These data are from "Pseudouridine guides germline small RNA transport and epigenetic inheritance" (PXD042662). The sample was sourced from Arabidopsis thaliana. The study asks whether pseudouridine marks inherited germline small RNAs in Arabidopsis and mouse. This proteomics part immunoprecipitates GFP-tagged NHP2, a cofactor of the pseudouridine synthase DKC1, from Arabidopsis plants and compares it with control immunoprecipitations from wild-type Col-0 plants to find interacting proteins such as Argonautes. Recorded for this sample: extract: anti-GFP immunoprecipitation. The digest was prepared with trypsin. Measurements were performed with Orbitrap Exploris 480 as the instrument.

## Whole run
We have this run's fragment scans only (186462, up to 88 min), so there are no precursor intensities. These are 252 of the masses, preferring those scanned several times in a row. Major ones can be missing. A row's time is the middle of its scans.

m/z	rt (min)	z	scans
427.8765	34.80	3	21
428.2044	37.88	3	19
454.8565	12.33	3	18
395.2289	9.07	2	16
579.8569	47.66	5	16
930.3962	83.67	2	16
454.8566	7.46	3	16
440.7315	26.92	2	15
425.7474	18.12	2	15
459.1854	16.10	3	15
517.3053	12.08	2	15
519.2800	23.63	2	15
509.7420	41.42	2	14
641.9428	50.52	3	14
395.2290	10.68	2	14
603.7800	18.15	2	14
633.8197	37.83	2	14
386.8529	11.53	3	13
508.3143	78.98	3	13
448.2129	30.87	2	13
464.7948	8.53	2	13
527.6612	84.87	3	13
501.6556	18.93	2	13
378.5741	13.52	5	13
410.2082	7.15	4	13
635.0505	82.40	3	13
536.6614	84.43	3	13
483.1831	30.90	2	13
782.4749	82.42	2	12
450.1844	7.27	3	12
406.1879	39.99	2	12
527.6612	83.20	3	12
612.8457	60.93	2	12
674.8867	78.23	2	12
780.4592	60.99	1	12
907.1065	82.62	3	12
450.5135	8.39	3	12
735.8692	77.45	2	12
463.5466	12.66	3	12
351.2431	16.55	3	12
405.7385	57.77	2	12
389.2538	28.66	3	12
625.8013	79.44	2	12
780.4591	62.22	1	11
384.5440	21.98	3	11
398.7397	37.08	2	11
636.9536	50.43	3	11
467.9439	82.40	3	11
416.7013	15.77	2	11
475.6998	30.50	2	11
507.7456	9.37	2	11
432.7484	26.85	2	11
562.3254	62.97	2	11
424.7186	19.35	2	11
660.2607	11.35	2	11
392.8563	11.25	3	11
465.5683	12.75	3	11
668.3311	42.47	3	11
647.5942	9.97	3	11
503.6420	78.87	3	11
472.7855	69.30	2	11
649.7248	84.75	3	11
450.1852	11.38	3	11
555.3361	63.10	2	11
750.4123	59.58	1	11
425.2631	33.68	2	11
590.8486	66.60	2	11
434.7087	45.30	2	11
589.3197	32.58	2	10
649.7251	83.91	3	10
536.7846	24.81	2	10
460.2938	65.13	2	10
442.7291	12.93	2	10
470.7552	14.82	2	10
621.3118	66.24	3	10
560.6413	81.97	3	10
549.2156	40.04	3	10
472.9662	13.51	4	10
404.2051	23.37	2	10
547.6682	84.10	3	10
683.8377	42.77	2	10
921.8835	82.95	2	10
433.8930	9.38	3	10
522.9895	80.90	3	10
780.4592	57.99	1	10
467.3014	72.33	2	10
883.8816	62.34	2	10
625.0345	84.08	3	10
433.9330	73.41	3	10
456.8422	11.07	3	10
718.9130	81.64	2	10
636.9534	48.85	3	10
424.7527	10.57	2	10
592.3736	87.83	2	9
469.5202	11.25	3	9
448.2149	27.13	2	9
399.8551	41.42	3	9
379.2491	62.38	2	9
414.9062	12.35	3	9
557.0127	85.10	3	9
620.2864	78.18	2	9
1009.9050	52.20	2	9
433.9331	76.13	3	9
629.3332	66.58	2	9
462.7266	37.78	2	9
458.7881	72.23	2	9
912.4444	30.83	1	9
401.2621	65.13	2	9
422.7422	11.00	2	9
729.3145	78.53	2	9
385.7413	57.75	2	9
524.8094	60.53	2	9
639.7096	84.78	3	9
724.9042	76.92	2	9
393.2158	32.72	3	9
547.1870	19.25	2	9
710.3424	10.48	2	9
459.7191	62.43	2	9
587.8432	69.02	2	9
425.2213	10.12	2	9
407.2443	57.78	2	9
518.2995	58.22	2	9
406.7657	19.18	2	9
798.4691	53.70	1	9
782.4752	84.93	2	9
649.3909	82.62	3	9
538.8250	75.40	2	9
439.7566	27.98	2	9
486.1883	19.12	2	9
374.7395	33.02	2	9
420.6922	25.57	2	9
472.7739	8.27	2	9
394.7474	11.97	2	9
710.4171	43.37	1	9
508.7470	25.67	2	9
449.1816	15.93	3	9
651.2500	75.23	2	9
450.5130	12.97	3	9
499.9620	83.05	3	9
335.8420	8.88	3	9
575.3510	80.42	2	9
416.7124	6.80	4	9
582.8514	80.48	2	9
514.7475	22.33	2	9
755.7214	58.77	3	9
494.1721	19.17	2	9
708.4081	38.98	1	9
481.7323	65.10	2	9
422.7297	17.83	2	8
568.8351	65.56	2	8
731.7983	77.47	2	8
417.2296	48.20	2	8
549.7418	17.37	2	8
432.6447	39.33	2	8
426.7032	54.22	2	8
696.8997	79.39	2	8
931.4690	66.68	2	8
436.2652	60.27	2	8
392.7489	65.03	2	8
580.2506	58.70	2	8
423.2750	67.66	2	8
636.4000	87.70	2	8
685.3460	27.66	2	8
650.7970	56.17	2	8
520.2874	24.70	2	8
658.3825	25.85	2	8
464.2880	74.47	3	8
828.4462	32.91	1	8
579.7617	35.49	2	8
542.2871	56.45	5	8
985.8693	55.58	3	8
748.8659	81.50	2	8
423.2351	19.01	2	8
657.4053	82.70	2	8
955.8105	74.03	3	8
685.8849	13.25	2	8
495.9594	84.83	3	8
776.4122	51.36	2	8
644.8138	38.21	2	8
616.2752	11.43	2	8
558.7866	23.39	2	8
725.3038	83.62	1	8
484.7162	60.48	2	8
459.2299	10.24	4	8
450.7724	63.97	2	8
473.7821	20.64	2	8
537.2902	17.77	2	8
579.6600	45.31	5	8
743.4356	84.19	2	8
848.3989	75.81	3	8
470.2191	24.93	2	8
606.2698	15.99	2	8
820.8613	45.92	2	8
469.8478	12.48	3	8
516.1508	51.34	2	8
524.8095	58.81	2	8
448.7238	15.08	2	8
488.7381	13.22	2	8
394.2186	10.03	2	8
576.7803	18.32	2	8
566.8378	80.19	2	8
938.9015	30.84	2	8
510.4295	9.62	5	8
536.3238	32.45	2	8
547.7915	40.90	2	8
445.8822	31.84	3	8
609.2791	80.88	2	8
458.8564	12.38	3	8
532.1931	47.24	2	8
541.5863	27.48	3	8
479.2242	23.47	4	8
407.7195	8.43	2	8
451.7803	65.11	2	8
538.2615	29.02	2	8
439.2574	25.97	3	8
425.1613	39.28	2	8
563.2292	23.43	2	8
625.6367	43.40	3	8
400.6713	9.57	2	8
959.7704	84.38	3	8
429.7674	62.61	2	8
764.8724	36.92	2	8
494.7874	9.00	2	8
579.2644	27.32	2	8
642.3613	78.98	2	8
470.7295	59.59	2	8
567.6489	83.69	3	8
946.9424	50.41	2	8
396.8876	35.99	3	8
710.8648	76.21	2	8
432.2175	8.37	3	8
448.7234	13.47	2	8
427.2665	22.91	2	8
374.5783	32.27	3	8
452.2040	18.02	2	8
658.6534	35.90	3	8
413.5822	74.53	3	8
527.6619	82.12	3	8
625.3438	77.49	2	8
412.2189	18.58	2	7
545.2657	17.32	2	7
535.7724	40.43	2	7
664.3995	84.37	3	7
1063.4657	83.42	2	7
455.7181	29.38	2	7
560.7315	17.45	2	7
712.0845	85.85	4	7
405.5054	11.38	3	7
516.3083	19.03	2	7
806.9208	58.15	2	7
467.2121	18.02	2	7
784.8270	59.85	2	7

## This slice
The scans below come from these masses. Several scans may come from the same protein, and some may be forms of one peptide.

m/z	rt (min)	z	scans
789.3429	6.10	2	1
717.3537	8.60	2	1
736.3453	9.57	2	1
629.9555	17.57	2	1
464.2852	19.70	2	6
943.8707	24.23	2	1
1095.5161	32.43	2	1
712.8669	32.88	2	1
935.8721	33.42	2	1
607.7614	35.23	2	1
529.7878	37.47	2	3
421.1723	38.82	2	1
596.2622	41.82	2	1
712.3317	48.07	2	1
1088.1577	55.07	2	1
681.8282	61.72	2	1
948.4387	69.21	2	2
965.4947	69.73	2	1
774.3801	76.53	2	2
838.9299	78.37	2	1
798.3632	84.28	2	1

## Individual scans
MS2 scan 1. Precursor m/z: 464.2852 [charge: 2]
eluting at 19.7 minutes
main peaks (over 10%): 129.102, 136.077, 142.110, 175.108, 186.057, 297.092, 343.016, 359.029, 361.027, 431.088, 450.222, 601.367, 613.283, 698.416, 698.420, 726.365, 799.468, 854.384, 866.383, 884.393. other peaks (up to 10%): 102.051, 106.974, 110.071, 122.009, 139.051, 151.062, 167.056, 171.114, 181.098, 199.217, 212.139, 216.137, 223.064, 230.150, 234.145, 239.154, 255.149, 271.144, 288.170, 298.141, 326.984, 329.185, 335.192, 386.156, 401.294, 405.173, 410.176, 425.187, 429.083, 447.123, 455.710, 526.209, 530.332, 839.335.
Assigned peaks: 530.332 [y(4)], 601.367 [y(5) +A], 698.420 [y(6) +P], 799.468 [y(7) +T], 230.150 [b(2) +KT], 212.139 [b(2)-H2O]
Best match: KTPAELLR [very likely, 90%]
Source protein: Vacuolar protein sorting-associated protein 2 homolog 1 (VPS2.1, Q9SKI2)

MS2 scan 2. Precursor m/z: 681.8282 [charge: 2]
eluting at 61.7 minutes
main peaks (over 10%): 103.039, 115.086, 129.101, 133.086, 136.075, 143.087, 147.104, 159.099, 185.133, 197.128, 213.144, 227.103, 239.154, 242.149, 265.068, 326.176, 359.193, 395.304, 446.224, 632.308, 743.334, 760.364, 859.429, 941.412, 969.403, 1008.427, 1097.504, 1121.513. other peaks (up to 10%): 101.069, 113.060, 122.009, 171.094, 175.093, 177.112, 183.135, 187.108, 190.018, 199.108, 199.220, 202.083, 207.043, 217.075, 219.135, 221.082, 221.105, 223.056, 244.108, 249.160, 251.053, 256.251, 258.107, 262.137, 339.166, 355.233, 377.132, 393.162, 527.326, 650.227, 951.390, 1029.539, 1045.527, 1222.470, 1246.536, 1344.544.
Assigned peaks: 262.137 [y(2) +DK], 359.193 [y(3) +P], 446.224 [y(4) +S], 632.308 [y(5) +W], 760.364 [y(6) +Q], 859.429 [y(7) +V], 1008.427 [y(8) +C[Methylthio]], 1121.513 [y(9) +L], 242.149 [b(3) +AAV], 355.233 [b(4) +L], 129.101 [y(1)-H2O], 743.334 [y(6)-NH3], 115.086 [a(2)], 377.132 [int C[Methylthio]VQ]
Best match: AAVLC[Methylthio]VQWSPDK [near certain, 99%]
Source protein: WD-40 repeat-containing protein MSI4 (MSI4, O22607) (or a close relative)

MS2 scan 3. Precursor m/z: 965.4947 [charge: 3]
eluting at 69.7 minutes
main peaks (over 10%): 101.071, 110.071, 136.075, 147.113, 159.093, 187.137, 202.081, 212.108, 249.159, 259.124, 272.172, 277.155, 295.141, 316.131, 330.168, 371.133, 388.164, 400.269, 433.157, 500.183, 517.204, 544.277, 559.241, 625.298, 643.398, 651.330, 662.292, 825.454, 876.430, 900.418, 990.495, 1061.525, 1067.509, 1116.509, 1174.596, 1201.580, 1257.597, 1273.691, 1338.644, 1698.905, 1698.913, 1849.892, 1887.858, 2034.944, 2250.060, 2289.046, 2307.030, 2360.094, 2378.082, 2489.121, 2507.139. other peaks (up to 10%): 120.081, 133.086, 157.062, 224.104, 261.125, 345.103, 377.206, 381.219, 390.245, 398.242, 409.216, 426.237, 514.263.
Assigned peaks: 272.172 [y(2) +PR], 400.269 [y(3) +K], 876.430 [y(7)], 990.495 [y(8) +N], 1061.525 [y(9) +A], 1174.596 [y(10) +I], 1273.691 [y(11) +V], 1698.905 [y(15)], 277.155 [b(2) +LY], 390.245 [b(3) +L], 249.159 [a(2)], 330.168 [int LSE], 398.242 [int VIAN], 426.237 [int PNTL], 101.071 [Q immonium], 136.075 [Y immonium]
Best match: LYLSEQTDGSVPNTLVIANC[Methylthio]EVVKPR picked at isotope +3 [very likely, 90%]
Source protein: WD-40 repeat-containing protein MSI4 (MSI4, O22607)

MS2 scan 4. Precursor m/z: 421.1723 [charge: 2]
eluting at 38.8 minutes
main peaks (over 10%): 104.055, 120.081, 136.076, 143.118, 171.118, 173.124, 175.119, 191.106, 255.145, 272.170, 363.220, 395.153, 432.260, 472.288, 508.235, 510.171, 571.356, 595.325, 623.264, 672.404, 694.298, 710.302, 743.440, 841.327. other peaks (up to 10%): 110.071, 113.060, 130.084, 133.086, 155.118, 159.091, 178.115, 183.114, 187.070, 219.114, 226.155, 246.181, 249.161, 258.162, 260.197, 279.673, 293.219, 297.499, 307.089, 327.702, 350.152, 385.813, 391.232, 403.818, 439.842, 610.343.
Assigned peaks: 175.119 [y(1) +R], 395.153 [y(3) +AC[Methylthio]], 623.264 [y(5) +LD], 710.302 [y(6) +S], 307.089 [y(2)-NH3]
Best match: MSLDAC[Methylthio]R [near certain, 98%]
Source protein: Putative DEAD-box ATP-dependent RNA helicase 43 (RH43, Q9SZB4) (or a close relative)
Another precursor seems to contribute: VATVSLPR, 2+, precursor 421.76. Ions: 272.170 [y(2)], 472.288 [y(4)], 571.356 [y(5)], 672.404 [y(6)], 743.440 [y(7)]

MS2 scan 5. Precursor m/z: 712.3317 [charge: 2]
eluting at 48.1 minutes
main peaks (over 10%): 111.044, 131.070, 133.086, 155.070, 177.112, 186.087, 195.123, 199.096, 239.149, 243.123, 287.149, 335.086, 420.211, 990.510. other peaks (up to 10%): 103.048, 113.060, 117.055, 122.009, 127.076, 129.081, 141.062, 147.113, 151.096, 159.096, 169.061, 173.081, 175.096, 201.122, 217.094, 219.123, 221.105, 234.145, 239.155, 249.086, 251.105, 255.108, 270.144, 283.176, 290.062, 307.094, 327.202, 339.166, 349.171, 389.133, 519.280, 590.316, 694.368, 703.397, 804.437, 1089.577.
Assigned peaks: 147.113 [y(1) +K], 234.145 [y(2) +S], 349.171 [y(3) +D], 420.211 [y(4) +A], 519.280 [y(5) +V], 590.316 [y(6) +A], 703.397 [y(7) +L], 804.437 [y(8) +T], 990.510 [y(10) +GE], 1089.577 [y(11) +V], 186.087 [b(2) +AN], 335.086 [b(3) +C[Methylthio]], 169.061 [b(2)-NH3], 307.094 [a(3)]
Best match: ANC[Methylthio]VGETLAVADSK [near certain, 99%]
Source protein: Probable nucleolar protein 5-1 (NOP5-1, O04658)

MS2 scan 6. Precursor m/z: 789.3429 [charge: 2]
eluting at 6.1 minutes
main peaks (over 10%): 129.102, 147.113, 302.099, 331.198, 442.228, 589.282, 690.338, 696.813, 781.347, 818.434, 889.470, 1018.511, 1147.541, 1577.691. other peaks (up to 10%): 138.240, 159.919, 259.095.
Assigned peaks: 147.113 [y(1) +K], 331.198 [y(3) +PS], 589.282 [y(5) +EE], 690.338 [y(6) +T], 818.434 [y(7) +K], 889.470 [y(8) +A], 1018.511 [y(9) +E], 1147.541 [y(10) +E], 302.099 [b(3) +ADD], 129.102 [y(1)-H2O], 442.228 [y(4)-H2O], 1577.691 [prec], 259.095 [int EE]
Best match: ADDEEEAKTEEPSK [near certain, 99%]
Source protein: Probable nucleolar protein 5-1 (NOP5-1, O04658)

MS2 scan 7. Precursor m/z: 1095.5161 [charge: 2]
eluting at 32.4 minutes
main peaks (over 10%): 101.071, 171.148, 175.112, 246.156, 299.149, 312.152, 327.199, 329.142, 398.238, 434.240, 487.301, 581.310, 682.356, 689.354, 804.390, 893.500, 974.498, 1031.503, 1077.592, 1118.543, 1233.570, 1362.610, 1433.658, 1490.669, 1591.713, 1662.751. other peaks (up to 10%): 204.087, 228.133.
Assigned peaks: 246.156 [y(2) +AR], 487.301 [y(4) +LQ], 689.354 [y(6) +SD], 804.390 [y(7) +D], 974.498 [y(9) +GI], 1031.503 [y(10) +G], 1118.543 [y(11) +S], 1233.570 [y(12) +D], 1362.610 [y(13) +E], 1433.658 [y(14) +A], 1490.669 [y(15) +G], 1591.713 [y(16) +T], 1662.751 [y(17) +A], 327.199 [b(3) +VVQ], 398.238 [b(4) +A], 171.148 [a(2)], 228.133 [int VQ], 101.071 [Q immonium]
Best match: VVQAEATGAEDSGGIDSDLQAR picked at isotope +1 [near certain, 99%]
Source protein: Vacuolar protein sorting-associated protein 2 homolog 1 (VPS2.1, Q9SKI2)

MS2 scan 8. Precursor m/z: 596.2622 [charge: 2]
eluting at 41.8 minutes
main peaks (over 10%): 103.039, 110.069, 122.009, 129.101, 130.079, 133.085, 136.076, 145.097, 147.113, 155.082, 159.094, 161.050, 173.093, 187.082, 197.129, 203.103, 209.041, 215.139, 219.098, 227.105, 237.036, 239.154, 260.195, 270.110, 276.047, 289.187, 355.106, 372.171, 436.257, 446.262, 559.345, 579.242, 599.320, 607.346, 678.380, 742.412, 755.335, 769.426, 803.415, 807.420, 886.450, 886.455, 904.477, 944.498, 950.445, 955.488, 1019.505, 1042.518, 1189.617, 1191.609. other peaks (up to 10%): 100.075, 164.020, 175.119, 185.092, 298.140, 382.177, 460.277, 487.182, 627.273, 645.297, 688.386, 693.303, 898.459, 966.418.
Assigned peaks: 147.113 [y(1) +K], 289.187 [y(3) +AA], 436.257 [y(4) +F], 599.320 [y(5) +Y], 769.426 [y(7) +GI], 898.459 [y(8) +E], 955.488 [y(9) +G], 1042.518 [y(10) +S], 237.036 [b(2) +C[Methylthio]S], 129.101 [y(1)-H2O], 276.047 [b(3)-H2O], 122.009 [a(1)], 209.041 [a(2)], 382.177 [int YFA], 136.076 [Y immonium]
Best match: C[Methylthio]SGEGIYFAAK [near certain, 99%]
Source protein: Geranylgeranyl diphosphate reductase, chloroplastic (CHLP, Q9CA67)

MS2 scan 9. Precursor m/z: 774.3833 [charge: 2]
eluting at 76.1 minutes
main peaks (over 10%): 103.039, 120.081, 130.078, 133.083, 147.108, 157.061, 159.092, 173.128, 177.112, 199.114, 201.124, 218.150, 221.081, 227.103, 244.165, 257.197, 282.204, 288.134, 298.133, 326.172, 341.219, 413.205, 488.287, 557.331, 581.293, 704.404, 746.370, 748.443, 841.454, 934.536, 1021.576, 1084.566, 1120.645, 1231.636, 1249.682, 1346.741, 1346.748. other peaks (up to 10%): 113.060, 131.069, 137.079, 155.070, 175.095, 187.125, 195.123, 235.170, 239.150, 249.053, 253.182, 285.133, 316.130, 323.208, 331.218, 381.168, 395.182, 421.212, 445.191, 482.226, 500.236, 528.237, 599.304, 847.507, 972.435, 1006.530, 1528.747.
Assigned peaks: 218.150 [y(2) +AK], 557.331 [y(5) +PEL], 704.404 [y(6) +F], 841.454 [y(7) +H], 1084.566 [y(9) +GW], 1231.636 [y(10) +F], 316.130 [b(2) +EW], 201.124 [y(2)-NH3], 445.191 [b(3)-H2O], 288.134 [a(2)], 120.081 [F immonium], 159.092 [W immonium]
Best match: EWFGWHFPELAK picked at isotope +1 [toss-up, 60%]
Source protein: Probable nucleolar protein 5-1 (NOP5-1, O04658), if the peptide is right

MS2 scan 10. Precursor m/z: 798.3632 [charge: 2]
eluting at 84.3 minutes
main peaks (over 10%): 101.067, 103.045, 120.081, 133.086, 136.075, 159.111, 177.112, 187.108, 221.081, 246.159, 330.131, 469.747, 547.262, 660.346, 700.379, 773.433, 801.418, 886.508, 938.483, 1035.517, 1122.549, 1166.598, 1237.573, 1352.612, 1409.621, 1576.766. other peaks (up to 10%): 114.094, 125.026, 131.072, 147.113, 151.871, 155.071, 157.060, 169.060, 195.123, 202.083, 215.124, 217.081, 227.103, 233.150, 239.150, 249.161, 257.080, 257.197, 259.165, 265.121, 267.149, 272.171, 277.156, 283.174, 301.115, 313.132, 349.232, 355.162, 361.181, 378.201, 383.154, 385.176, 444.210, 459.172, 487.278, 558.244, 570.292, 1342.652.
Assigned peaks: 246.159 [y(2) +AR], 361.181 [y(3) +D], 547.262 [y(4) +W], 660.346 [y(5) +L], 773.433 [y(6) +I], 886.508 [y(7) +L], 1035.517 [y(8) +C[Methylthio]], 1122.549 [y(9) +S], 1237.573 [y(10) +D], 1352.612 [y(11) +D], 1409.621 [y(12) +G], 187.108 [b(2) +SV], 159.111 [a(2)]
Best match: SVGDDSC[Methylthio]LILWDAR [near certain, 99%]
Source protein: WD-40 repeat-containing protein MSI4 (MSI4, O22607)

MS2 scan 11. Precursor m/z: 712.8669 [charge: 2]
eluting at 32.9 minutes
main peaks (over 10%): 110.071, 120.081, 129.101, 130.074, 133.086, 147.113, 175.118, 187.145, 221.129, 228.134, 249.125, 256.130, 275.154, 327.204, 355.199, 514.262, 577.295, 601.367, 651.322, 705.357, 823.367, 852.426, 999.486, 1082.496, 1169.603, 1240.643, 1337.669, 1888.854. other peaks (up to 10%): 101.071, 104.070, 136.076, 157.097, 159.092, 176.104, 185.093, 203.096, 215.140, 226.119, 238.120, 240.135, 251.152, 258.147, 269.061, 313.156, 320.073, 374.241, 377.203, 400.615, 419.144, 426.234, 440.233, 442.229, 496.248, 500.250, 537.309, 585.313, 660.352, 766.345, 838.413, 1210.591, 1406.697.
Assigned peaks: 175.118 [y(1) +R], 440.233 [y(4) +AGH], 577.295 [y(5) +H], 705.357 [y(6) +Q], 852.426 [y(7) +F], 999.486 [y(8) +F], 500.250 [y(8) 2+], 1169.603 [y(10) +GL], 585.313 [y(10) 2+], 1240.643 [y(11) +A], 1337.669 [y(12) +P], 185.093 [b(2) +SP], 256.130 [b(3) +A], 313.156 [b(4) +G], 426.234 [b(5) +L], 238.120 [b(3)-H2O], 157.097 [a(2)], 228.134 [a(3)], 226.119 [int PAG], 101.071 [Q immonium], 110.071 [H immonium], 120.081 [F immonium]
Best match: SPAGLFFQHAGHR [very likely, 90%]
Source protein: WD-40 repeat-containing protein MSI4 (MSI4, O22607)

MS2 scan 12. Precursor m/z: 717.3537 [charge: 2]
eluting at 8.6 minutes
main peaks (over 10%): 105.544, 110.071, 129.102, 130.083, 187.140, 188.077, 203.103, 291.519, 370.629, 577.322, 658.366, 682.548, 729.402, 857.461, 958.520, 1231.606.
Assigned peaks: 658.366 [y(5)], 729.402 [y(6) +A], 857.461 [y(7) +Q], 1231.606 [y(11)], 203.103 [b(2) +TT]
Best match: TTSADTQAQLQNR [very likely, 90%]
Source protein: Protein MODIFIER OF SNC1 1 (MOS1, Q9SB63)

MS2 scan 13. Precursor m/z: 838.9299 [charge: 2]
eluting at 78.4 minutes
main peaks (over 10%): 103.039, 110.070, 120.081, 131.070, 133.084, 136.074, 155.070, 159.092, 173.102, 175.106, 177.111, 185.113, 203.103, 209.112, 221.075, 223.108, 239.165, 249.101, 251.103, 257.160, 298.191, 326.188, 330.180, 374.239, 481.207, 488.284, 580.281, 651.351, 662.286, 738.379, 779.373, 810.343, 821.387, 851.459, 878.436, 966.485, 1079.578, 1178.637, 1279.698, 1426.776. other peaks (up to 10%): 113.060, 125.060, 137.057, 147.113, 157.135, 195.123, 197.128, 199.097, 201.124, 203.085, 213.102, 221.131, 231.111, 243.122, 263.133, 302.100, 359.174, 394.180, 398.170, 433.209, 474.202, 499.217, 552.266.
Assigned peaks: 147.113 [y(1) +K], 374.239 [y(3) +NL], 488.284 [y(4) +N], 651.351 [y(5) +Y], 738.379 [y(6) +S], 851.459 [y(7) +L], 966.485 [y(8) +D], 1079.578 [y(9) +L], 1178.637 [y(10) +V], 1279.698 [y(11) +T], 1426.776 [y(12) +F], 251.103 [b(2) +SY], 398.170 [b(3) +F], 499.217 [b(4) +T], 481.207 [b(4)-H2O], 580.281 [b(5)-H2O], 223.108 [a(2)], 201.124 [int TV], 120.081 [F immonium], 136.074 [Y immonium]
Best match: SYFTVLDLSYNNLK [near certain, 99%]
Source protein: Leucine-rich repeat (LRR) family protein (At3g20820, Q9LT39)

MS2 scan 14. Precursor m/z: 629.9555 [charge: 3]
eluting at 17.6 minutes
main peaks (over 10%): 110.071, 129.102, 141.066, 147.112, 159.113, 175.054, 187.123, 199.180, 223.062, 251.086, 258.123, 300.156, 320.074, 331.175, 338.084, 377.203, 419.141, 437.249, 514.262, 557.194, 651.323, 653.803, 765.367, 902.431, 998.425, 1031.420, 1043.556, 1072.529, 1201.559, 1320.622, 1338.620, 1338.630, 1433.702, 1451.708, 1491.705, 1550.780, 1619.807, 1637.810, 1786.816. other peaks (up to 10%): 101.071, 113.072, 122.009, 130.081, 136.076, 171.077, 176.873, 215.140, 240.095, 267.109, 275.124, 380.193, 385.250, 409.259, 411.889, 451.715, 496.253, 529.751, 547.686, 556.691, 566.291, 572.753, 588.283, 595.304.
Assigned peaks: 147.112 [y(1) +K], 377.203 [y(3) +TE], 514.262 [y(4) +H], 651.323 [y(5) +H], 765.367 [y(6) +N], 902.431 [y(7) +H], 451.715 [y(7) 2+], 1072.529 [y(9) +GL], 1201.559 [y(10) +E], 1338.630 [y(11) +H], 1451.708 [y(12) +L], 1550.780 [y(13) +V], 1637.810 [y(14) +S], 1786.816 [y(15) +C[Methylthio]], 338.084 [b(3) +TC[Methylthio]S], 129.102 [y(1)-H2O], 496.253 [y(4)-H2O], 1320.622 [y(11)-H2O], 1433.702 [y(12)-H2O], 1619.807 [y(14)-H2O], 320.074 [b(3)-H2O], 419.141 [b(4)-H2O], 267.109 [int HE], 275.124 [int HH], 300.156 [int EGL], 380.193 [int LHE], 437.249 [int SVLH], 110.071 [H immonium]
Best match: TC[Methylthio]SVLHEGLHNHHTEK [near certain, 99%]

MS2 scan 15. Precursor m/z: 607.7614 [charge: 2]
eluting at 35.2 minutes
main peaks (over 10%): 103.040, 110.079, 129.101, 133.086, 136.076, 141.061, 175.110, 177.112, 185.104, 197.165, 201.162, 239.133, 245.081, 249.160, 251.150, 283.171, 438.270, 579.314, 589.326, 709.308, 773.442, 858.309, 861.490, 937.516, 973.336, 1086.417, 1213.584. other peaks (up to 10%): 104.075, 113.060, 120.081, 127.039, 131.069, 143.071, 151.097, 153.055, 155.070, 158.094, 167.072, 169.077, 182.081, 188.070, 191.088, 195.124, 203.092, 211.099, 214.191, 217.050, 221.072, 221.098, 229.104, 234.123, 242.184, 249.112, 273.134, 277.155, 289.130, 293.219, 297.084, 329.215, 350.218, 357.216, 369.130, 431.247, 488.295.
Assigned peaks: 709.308 [y(7)], 858.309 [y(8) +C[Methylthio]], 973.336 [y(9) +D], 1086.417 [y(10) +I], 242.184 [b(2) +KI], 357.216 [b(3) +D], 158.094 [y(1)-NH3], 214.191 [a(2)], 329.215 [a(3)]
Best match: KIDC[Methylthio]GSAC[Methylthio]VAR [very likely, 90%]
Source protein: Gibberellin-regulated protein 1 (GASA1, P46689)

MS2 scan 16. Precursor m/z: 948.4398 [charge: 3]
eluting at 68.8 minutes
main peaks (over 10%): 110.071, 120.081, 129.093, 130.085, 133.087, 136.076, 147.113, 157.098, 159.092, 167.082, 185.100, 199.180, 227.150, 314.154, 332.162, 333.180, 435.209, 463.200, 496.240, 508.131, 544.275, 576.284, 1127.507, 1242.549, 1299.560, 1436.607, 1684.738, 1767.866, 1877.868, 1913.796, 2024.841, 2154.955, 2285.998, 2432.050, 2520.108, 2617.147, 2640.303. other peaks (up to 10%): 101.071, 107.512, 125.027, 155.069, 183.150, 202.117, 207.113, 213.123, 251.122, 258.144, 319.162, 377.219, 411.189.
Assigned peaks: 147.113 [y(1) +K], 333.180 [y(3) +GE], 496.240 [y(4) +Y], 1127.507 [y(11)], 1242.549 [y(12) +N[Deamidated]], 1299.560 [y(13) +G], 1436.607 [y(14) +H], 1684.738 [y(16) +FT], 1913.796 [y(19) +GGD], 2154.955 [y(21) +LQ], 2285.998 [y(22) +M], 2520.108 [y(24) +SF], 2617.147 [y(25) +P], 130.085 [y(1)-NH3], 258.144 [y(2)-H2O], 2024.841 [y(20)-NH3], 199.180 [a(2)], 314.154 [int PSF-H2O], 332.162 [int PSF], 463.200 [int PSFM], 576.284 [int PSFML], 101.071 [Q immonium], 110.071 [H immonium], 120.081 [F immonium], 136.076 [Y immonium]
Best match: IIPSFMLQGGDFTHGN[Deamidated]GMGGESIYGEK [near certain, 98%]
Source protein: Peptidyl-prolyl cis-trans isomerase CYP20-1 (CYP20-1, Q9SP02)

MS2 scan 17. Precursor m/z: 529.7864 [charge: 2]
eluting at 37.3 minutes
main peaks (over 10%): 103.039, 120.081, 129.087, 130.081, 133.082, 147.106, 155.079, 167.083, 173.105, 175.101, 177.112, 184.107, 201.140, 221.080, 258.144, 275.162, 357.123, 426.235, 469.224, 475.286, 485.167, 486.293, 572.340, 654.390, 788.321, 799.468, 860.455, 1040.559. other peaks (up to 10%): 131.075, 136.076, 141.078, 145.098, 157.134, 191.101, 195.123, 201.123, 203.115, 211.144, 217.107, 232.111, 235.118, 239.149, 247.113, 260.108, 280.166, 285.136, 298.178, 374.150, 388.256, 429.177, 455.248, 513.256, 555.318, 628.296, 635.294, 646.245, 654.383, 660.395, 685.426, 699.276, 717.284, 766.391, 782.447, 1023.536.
Assigned peaks: 388.256 [y(3) +LQK], 475.286 [y(4) +S], 572.340 [y(5) +P], 685.426 [y(6) +L], 799.468 [y(7) +N], 260.108 [b(2) +QM], 374.150 [b(3) +N], 258.144 [y(2)-NH3], 555.318 [y(5)-NH3], 782.447 [y(7)-NH3], 357.123 [b(3)-NH3], 469.224 [b(4)-H2O], 766.391 [b(7)-H2O], 232.111 [a(2)], 280.166 [int LPS-H2O], 298.178 [int LPS], 426.235 [int PSLQ]
Best match: QMNLPSLQK [near certain, 99%]
Source protein: Vacuolar protein sorting-associated protein 2 homolog 1 (VPS2.1, Q9SKI2)

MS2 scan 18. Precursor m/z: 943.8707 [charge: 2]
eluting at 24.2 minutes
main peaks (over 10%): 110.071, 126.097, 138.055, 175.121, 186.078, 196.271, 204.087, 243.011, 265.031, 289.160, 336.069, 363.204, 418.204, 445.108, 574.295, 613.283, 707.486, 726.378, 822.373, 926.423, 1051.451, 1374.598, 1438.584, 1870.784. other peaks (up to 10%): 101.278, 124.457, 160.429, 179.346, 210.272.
Assigned peaks: 175.121 [y(1) +R], 289.160 [y(2) +N], 418.204 [y(3) +E], 574.295 [y(5) +GV], 822.373 [y(7) +TM[Oxidation]], 1051.451 [y(9) +DN], 1438.584 [y(13)], 265.031 [b(2) +C[Methylthio]D], 336.069 [b(3) +A]
Best match: C[Methylthio]DALGDSQDNTM[Oxidation]GVENR [near certain, 99%]
Source protein: Probable nucleolar protein 5-1 (NOP5-1, O04658)

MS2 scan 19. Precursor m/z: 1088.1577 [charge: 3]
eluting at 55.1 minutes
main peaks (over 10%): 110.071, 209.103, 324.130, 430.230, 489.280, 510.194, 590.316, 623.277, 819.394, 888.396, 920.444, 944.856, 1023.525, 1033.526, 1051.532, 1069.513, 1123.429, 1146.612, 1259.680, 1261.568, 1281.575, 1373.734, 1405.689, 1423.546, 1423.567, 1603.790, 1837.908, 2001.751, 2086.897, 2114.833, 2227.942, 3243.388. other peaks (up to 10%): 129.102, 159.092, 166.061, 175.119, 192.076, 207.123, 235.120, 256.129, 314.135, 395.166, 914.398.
Assigned peaks: 175.119 [y(1) +R], 489.280 [y(4) +NTV], 819.394 [y(8)], 920.444 [y(9) +T], 1033.526 [y(10) +L], 1146.612 [y(11) +I], 1259.680 [y(12) +L], 1373.734 [y(13) +N], 1603.790 [y(15) +DD], 1837.908 [y(17) +PH], 1069.513 [y(19) 2+ +WN], 209.103 [b(2) +AH], 324.130 [b(3) +D], 395.166 [b(4) +A], 510.194 [b(5) +D], 623.277 [b(6) +L], 1123.429 [b(10)], 1423.546 [b(12) +WN], 2001.751 [b(17)], 2114.833 [b(18) +L], 2227.942 [b(19) +I], 207.123 [int PH-CO], 235.120 [int PH], 110.071 [H immonium], 159.092 [W immonium]
Best match: AHDADLHC[Methylthio]VDWNPHDDNLILTGSADNTVR picked at isotope +2 [near certain, 99%]
Source protein: WD-40 repeat-containing protein MSI4 (MSI4, O22607)

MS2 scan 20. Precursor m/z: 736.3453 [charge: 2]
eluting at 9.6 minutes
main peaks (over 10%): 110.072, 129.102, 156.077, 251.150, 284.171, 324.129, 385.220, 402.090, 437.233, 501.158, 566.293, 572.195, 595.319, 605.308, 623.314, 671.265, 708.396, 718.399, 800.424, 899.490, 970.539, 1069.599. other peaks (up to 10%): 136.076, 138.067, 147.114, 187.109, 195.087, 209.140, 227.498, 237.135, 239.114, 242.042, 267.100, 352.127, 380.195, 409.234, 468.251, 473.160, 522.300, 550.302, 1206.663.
Assigned peaks: 147.114 [y(1) +K], 284.171 [y(2) +H], 385.220 [y(3) +T], 800.424 [y(8)], 899.490 [y(9) +V], 970.539 [y(10) +A], 1069.599 [y(11) +V], 1206.663 [y(12) +H], 402.090 [b(3) +C[Methylthio]DH], 501.158 [b(4) +V], 572.195 [b(5) +A], 671.265 [b(6) +V], 129.102 [y(1)-H2O], 595.319 [y(12)-NH3 2+], 473.160 [a(4)], 209.140 [int HV-CO], 237.135 [int HV], 239.114 [int TH], 110.072 [H immonium]
Best match: C[Methylthio]DHVAVGTGTVTHK picked at isotope +1 [near certain, 99%]
Source protein: Geranylgeranyl diphosphate reductase, chloroplastic (CHLP, Q9CA67)

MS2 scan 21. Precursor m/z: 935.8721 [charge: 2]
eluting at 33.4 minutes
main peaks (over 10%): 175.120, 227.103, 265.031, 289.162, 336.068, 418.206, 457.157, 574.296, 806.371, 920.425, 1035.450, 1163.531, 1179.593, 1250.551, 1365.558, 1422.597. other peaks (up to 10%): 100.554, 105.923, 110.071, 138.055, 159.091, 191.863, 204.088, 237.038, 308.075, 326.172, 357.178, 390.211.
Relative to scan 18, this peptide measures about 16.00 Da lighter. The peaks in common include that scan's b(2), b(3), y(1), y(2), y(3) and y(5). Shifted by that mass: scan 18's y(7) to 806.371, y(9) to 1035.450, y(13) to 1422.597.
Assigned peaks: 175.120 [y(1) +R], 289.162 [y(2) +N], 418.206 [y(3) +E], 574.296 [y(5) +GV], 806.371 [y(7) +TM], 920.425 [y(8) +N], 1035.450 [y(9) +D], 1163.531 [y(10) +Q], 1250.551 [y(11) +S], 1365.558 [y(12) +D], 1422.597 [y(13) +G], 265.031 [b(2) +C[Methylthio]D], 336.068 [b(3) +A], 237.038 [a(2)], 308.075 [a(3)], 357.178 [int DALG]
Best match: C[Methylthio]DALGDSQDNTMGVENR [near certain, 99%]
Source protein: Probable nucleolar protein 5-1 (NOP5-1, O04658)

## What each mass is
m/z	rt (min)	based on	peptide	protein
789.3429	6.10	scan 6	ADDEEEAKTEEPSK	NOP5-1
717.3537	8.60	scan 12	TTSADTQAQLQNR	MOS1
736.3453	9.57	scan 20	C[Methylthio]DHVAVGTGTVTHK picked at isotope +1	CHLP
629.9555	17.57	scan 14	TC[Methylthio]SVLHEGLHNHHTEK	-
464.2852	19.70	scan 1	KTPAELLR	VPS2.1
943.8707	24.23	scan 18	C[Methylthio]DALGDSQDNTM[Oxidation]GVENR	NOP5-1
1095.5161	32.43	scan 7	VVQAEATGAEDSGGIDSDLQAR picked at isotope +1	VPS2.1
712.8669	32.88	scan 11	SPAGLFFQHAGHR	MSI4
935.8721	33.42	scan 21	C[Methylthio]DALGDSQDNTMGVENR	NOP5-1
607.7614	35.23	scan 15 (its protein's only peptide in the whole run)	KIDC[Methylthio]GSAC[Methylthio]VAR	GASA1 (rests on one peptide)
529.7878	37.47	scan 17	QMNLPSLQK	VPS2.1
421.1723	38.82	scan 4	MSLDAC[Methylthio]R	RH43 (or a close relative)
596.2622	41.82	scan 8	C[Methylthio]SGEGIYFAAK	CHLP
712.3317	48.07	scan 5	ANC[Methylthio]VGETLAVADSK	NOP5-1
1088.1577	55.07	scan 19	AHDADLHC[Methylthio]VDWNPHDDNLILTGSADNTVR picked at isotope +2	MSI4
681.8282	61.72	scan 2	AAVLC[Methylthio]VQWSPDK	MSI4 (or a close relative)
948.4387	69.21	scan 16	IIPSFMLQGGDFTHGN[Deamidated]GMGGESIYGEK	CYP20-1
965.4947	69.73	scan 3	LYLSEQTDGSVPNTLVIANC[Methylthio]EVVKPR picked at isotope +3	MSI4
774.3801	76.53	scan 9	EWFGWHFPELAK picked at isotope +1 (uncertain)	NOP5-1, if the peptide is right
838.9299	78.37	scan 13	SYFTVLDLSYNNLK	Leucine-rich repeat (LRR) family protein (Q9LT39)
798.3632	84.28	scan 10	SVGDDSC[Methylthio]LILWDAR	MSI4

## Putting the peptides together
- Scans 1, 7 and 17: 3 peptides of Vacuolar protein sorting-associated protein 2 homolog 1 (VPS2.1, Q9SKI2). These scans cover residues 10-17, 117-125 and 197-218 of its 225 residues.
- Scans 2, 3, 10, 11 and 19: 5 peptides of WD-40 repeat-containing protein MSI4 (MSI4, O22607). These scans cover residues 111-136, 310-323, 335-363, 387-398 and 429-441 of its 507 residues. 1 of the peptides could also come from a close relative.
- Scans 5, 6, 18 and 21: 3 peptides of Probable nucleolar protein 5-1 (NOP5-1, O04658). These scans cover residues 78-91, 370-386 and 466-479 of its 533 residues. Scan 9 may belong here too.
- Scans 8 and 20: 2 peptides of Geranylgeranyl diphosphate reductase, chloroplastic (CHLP, Q9CA67). These scans cover residues 271-284 and 341-351 of its 467 residues.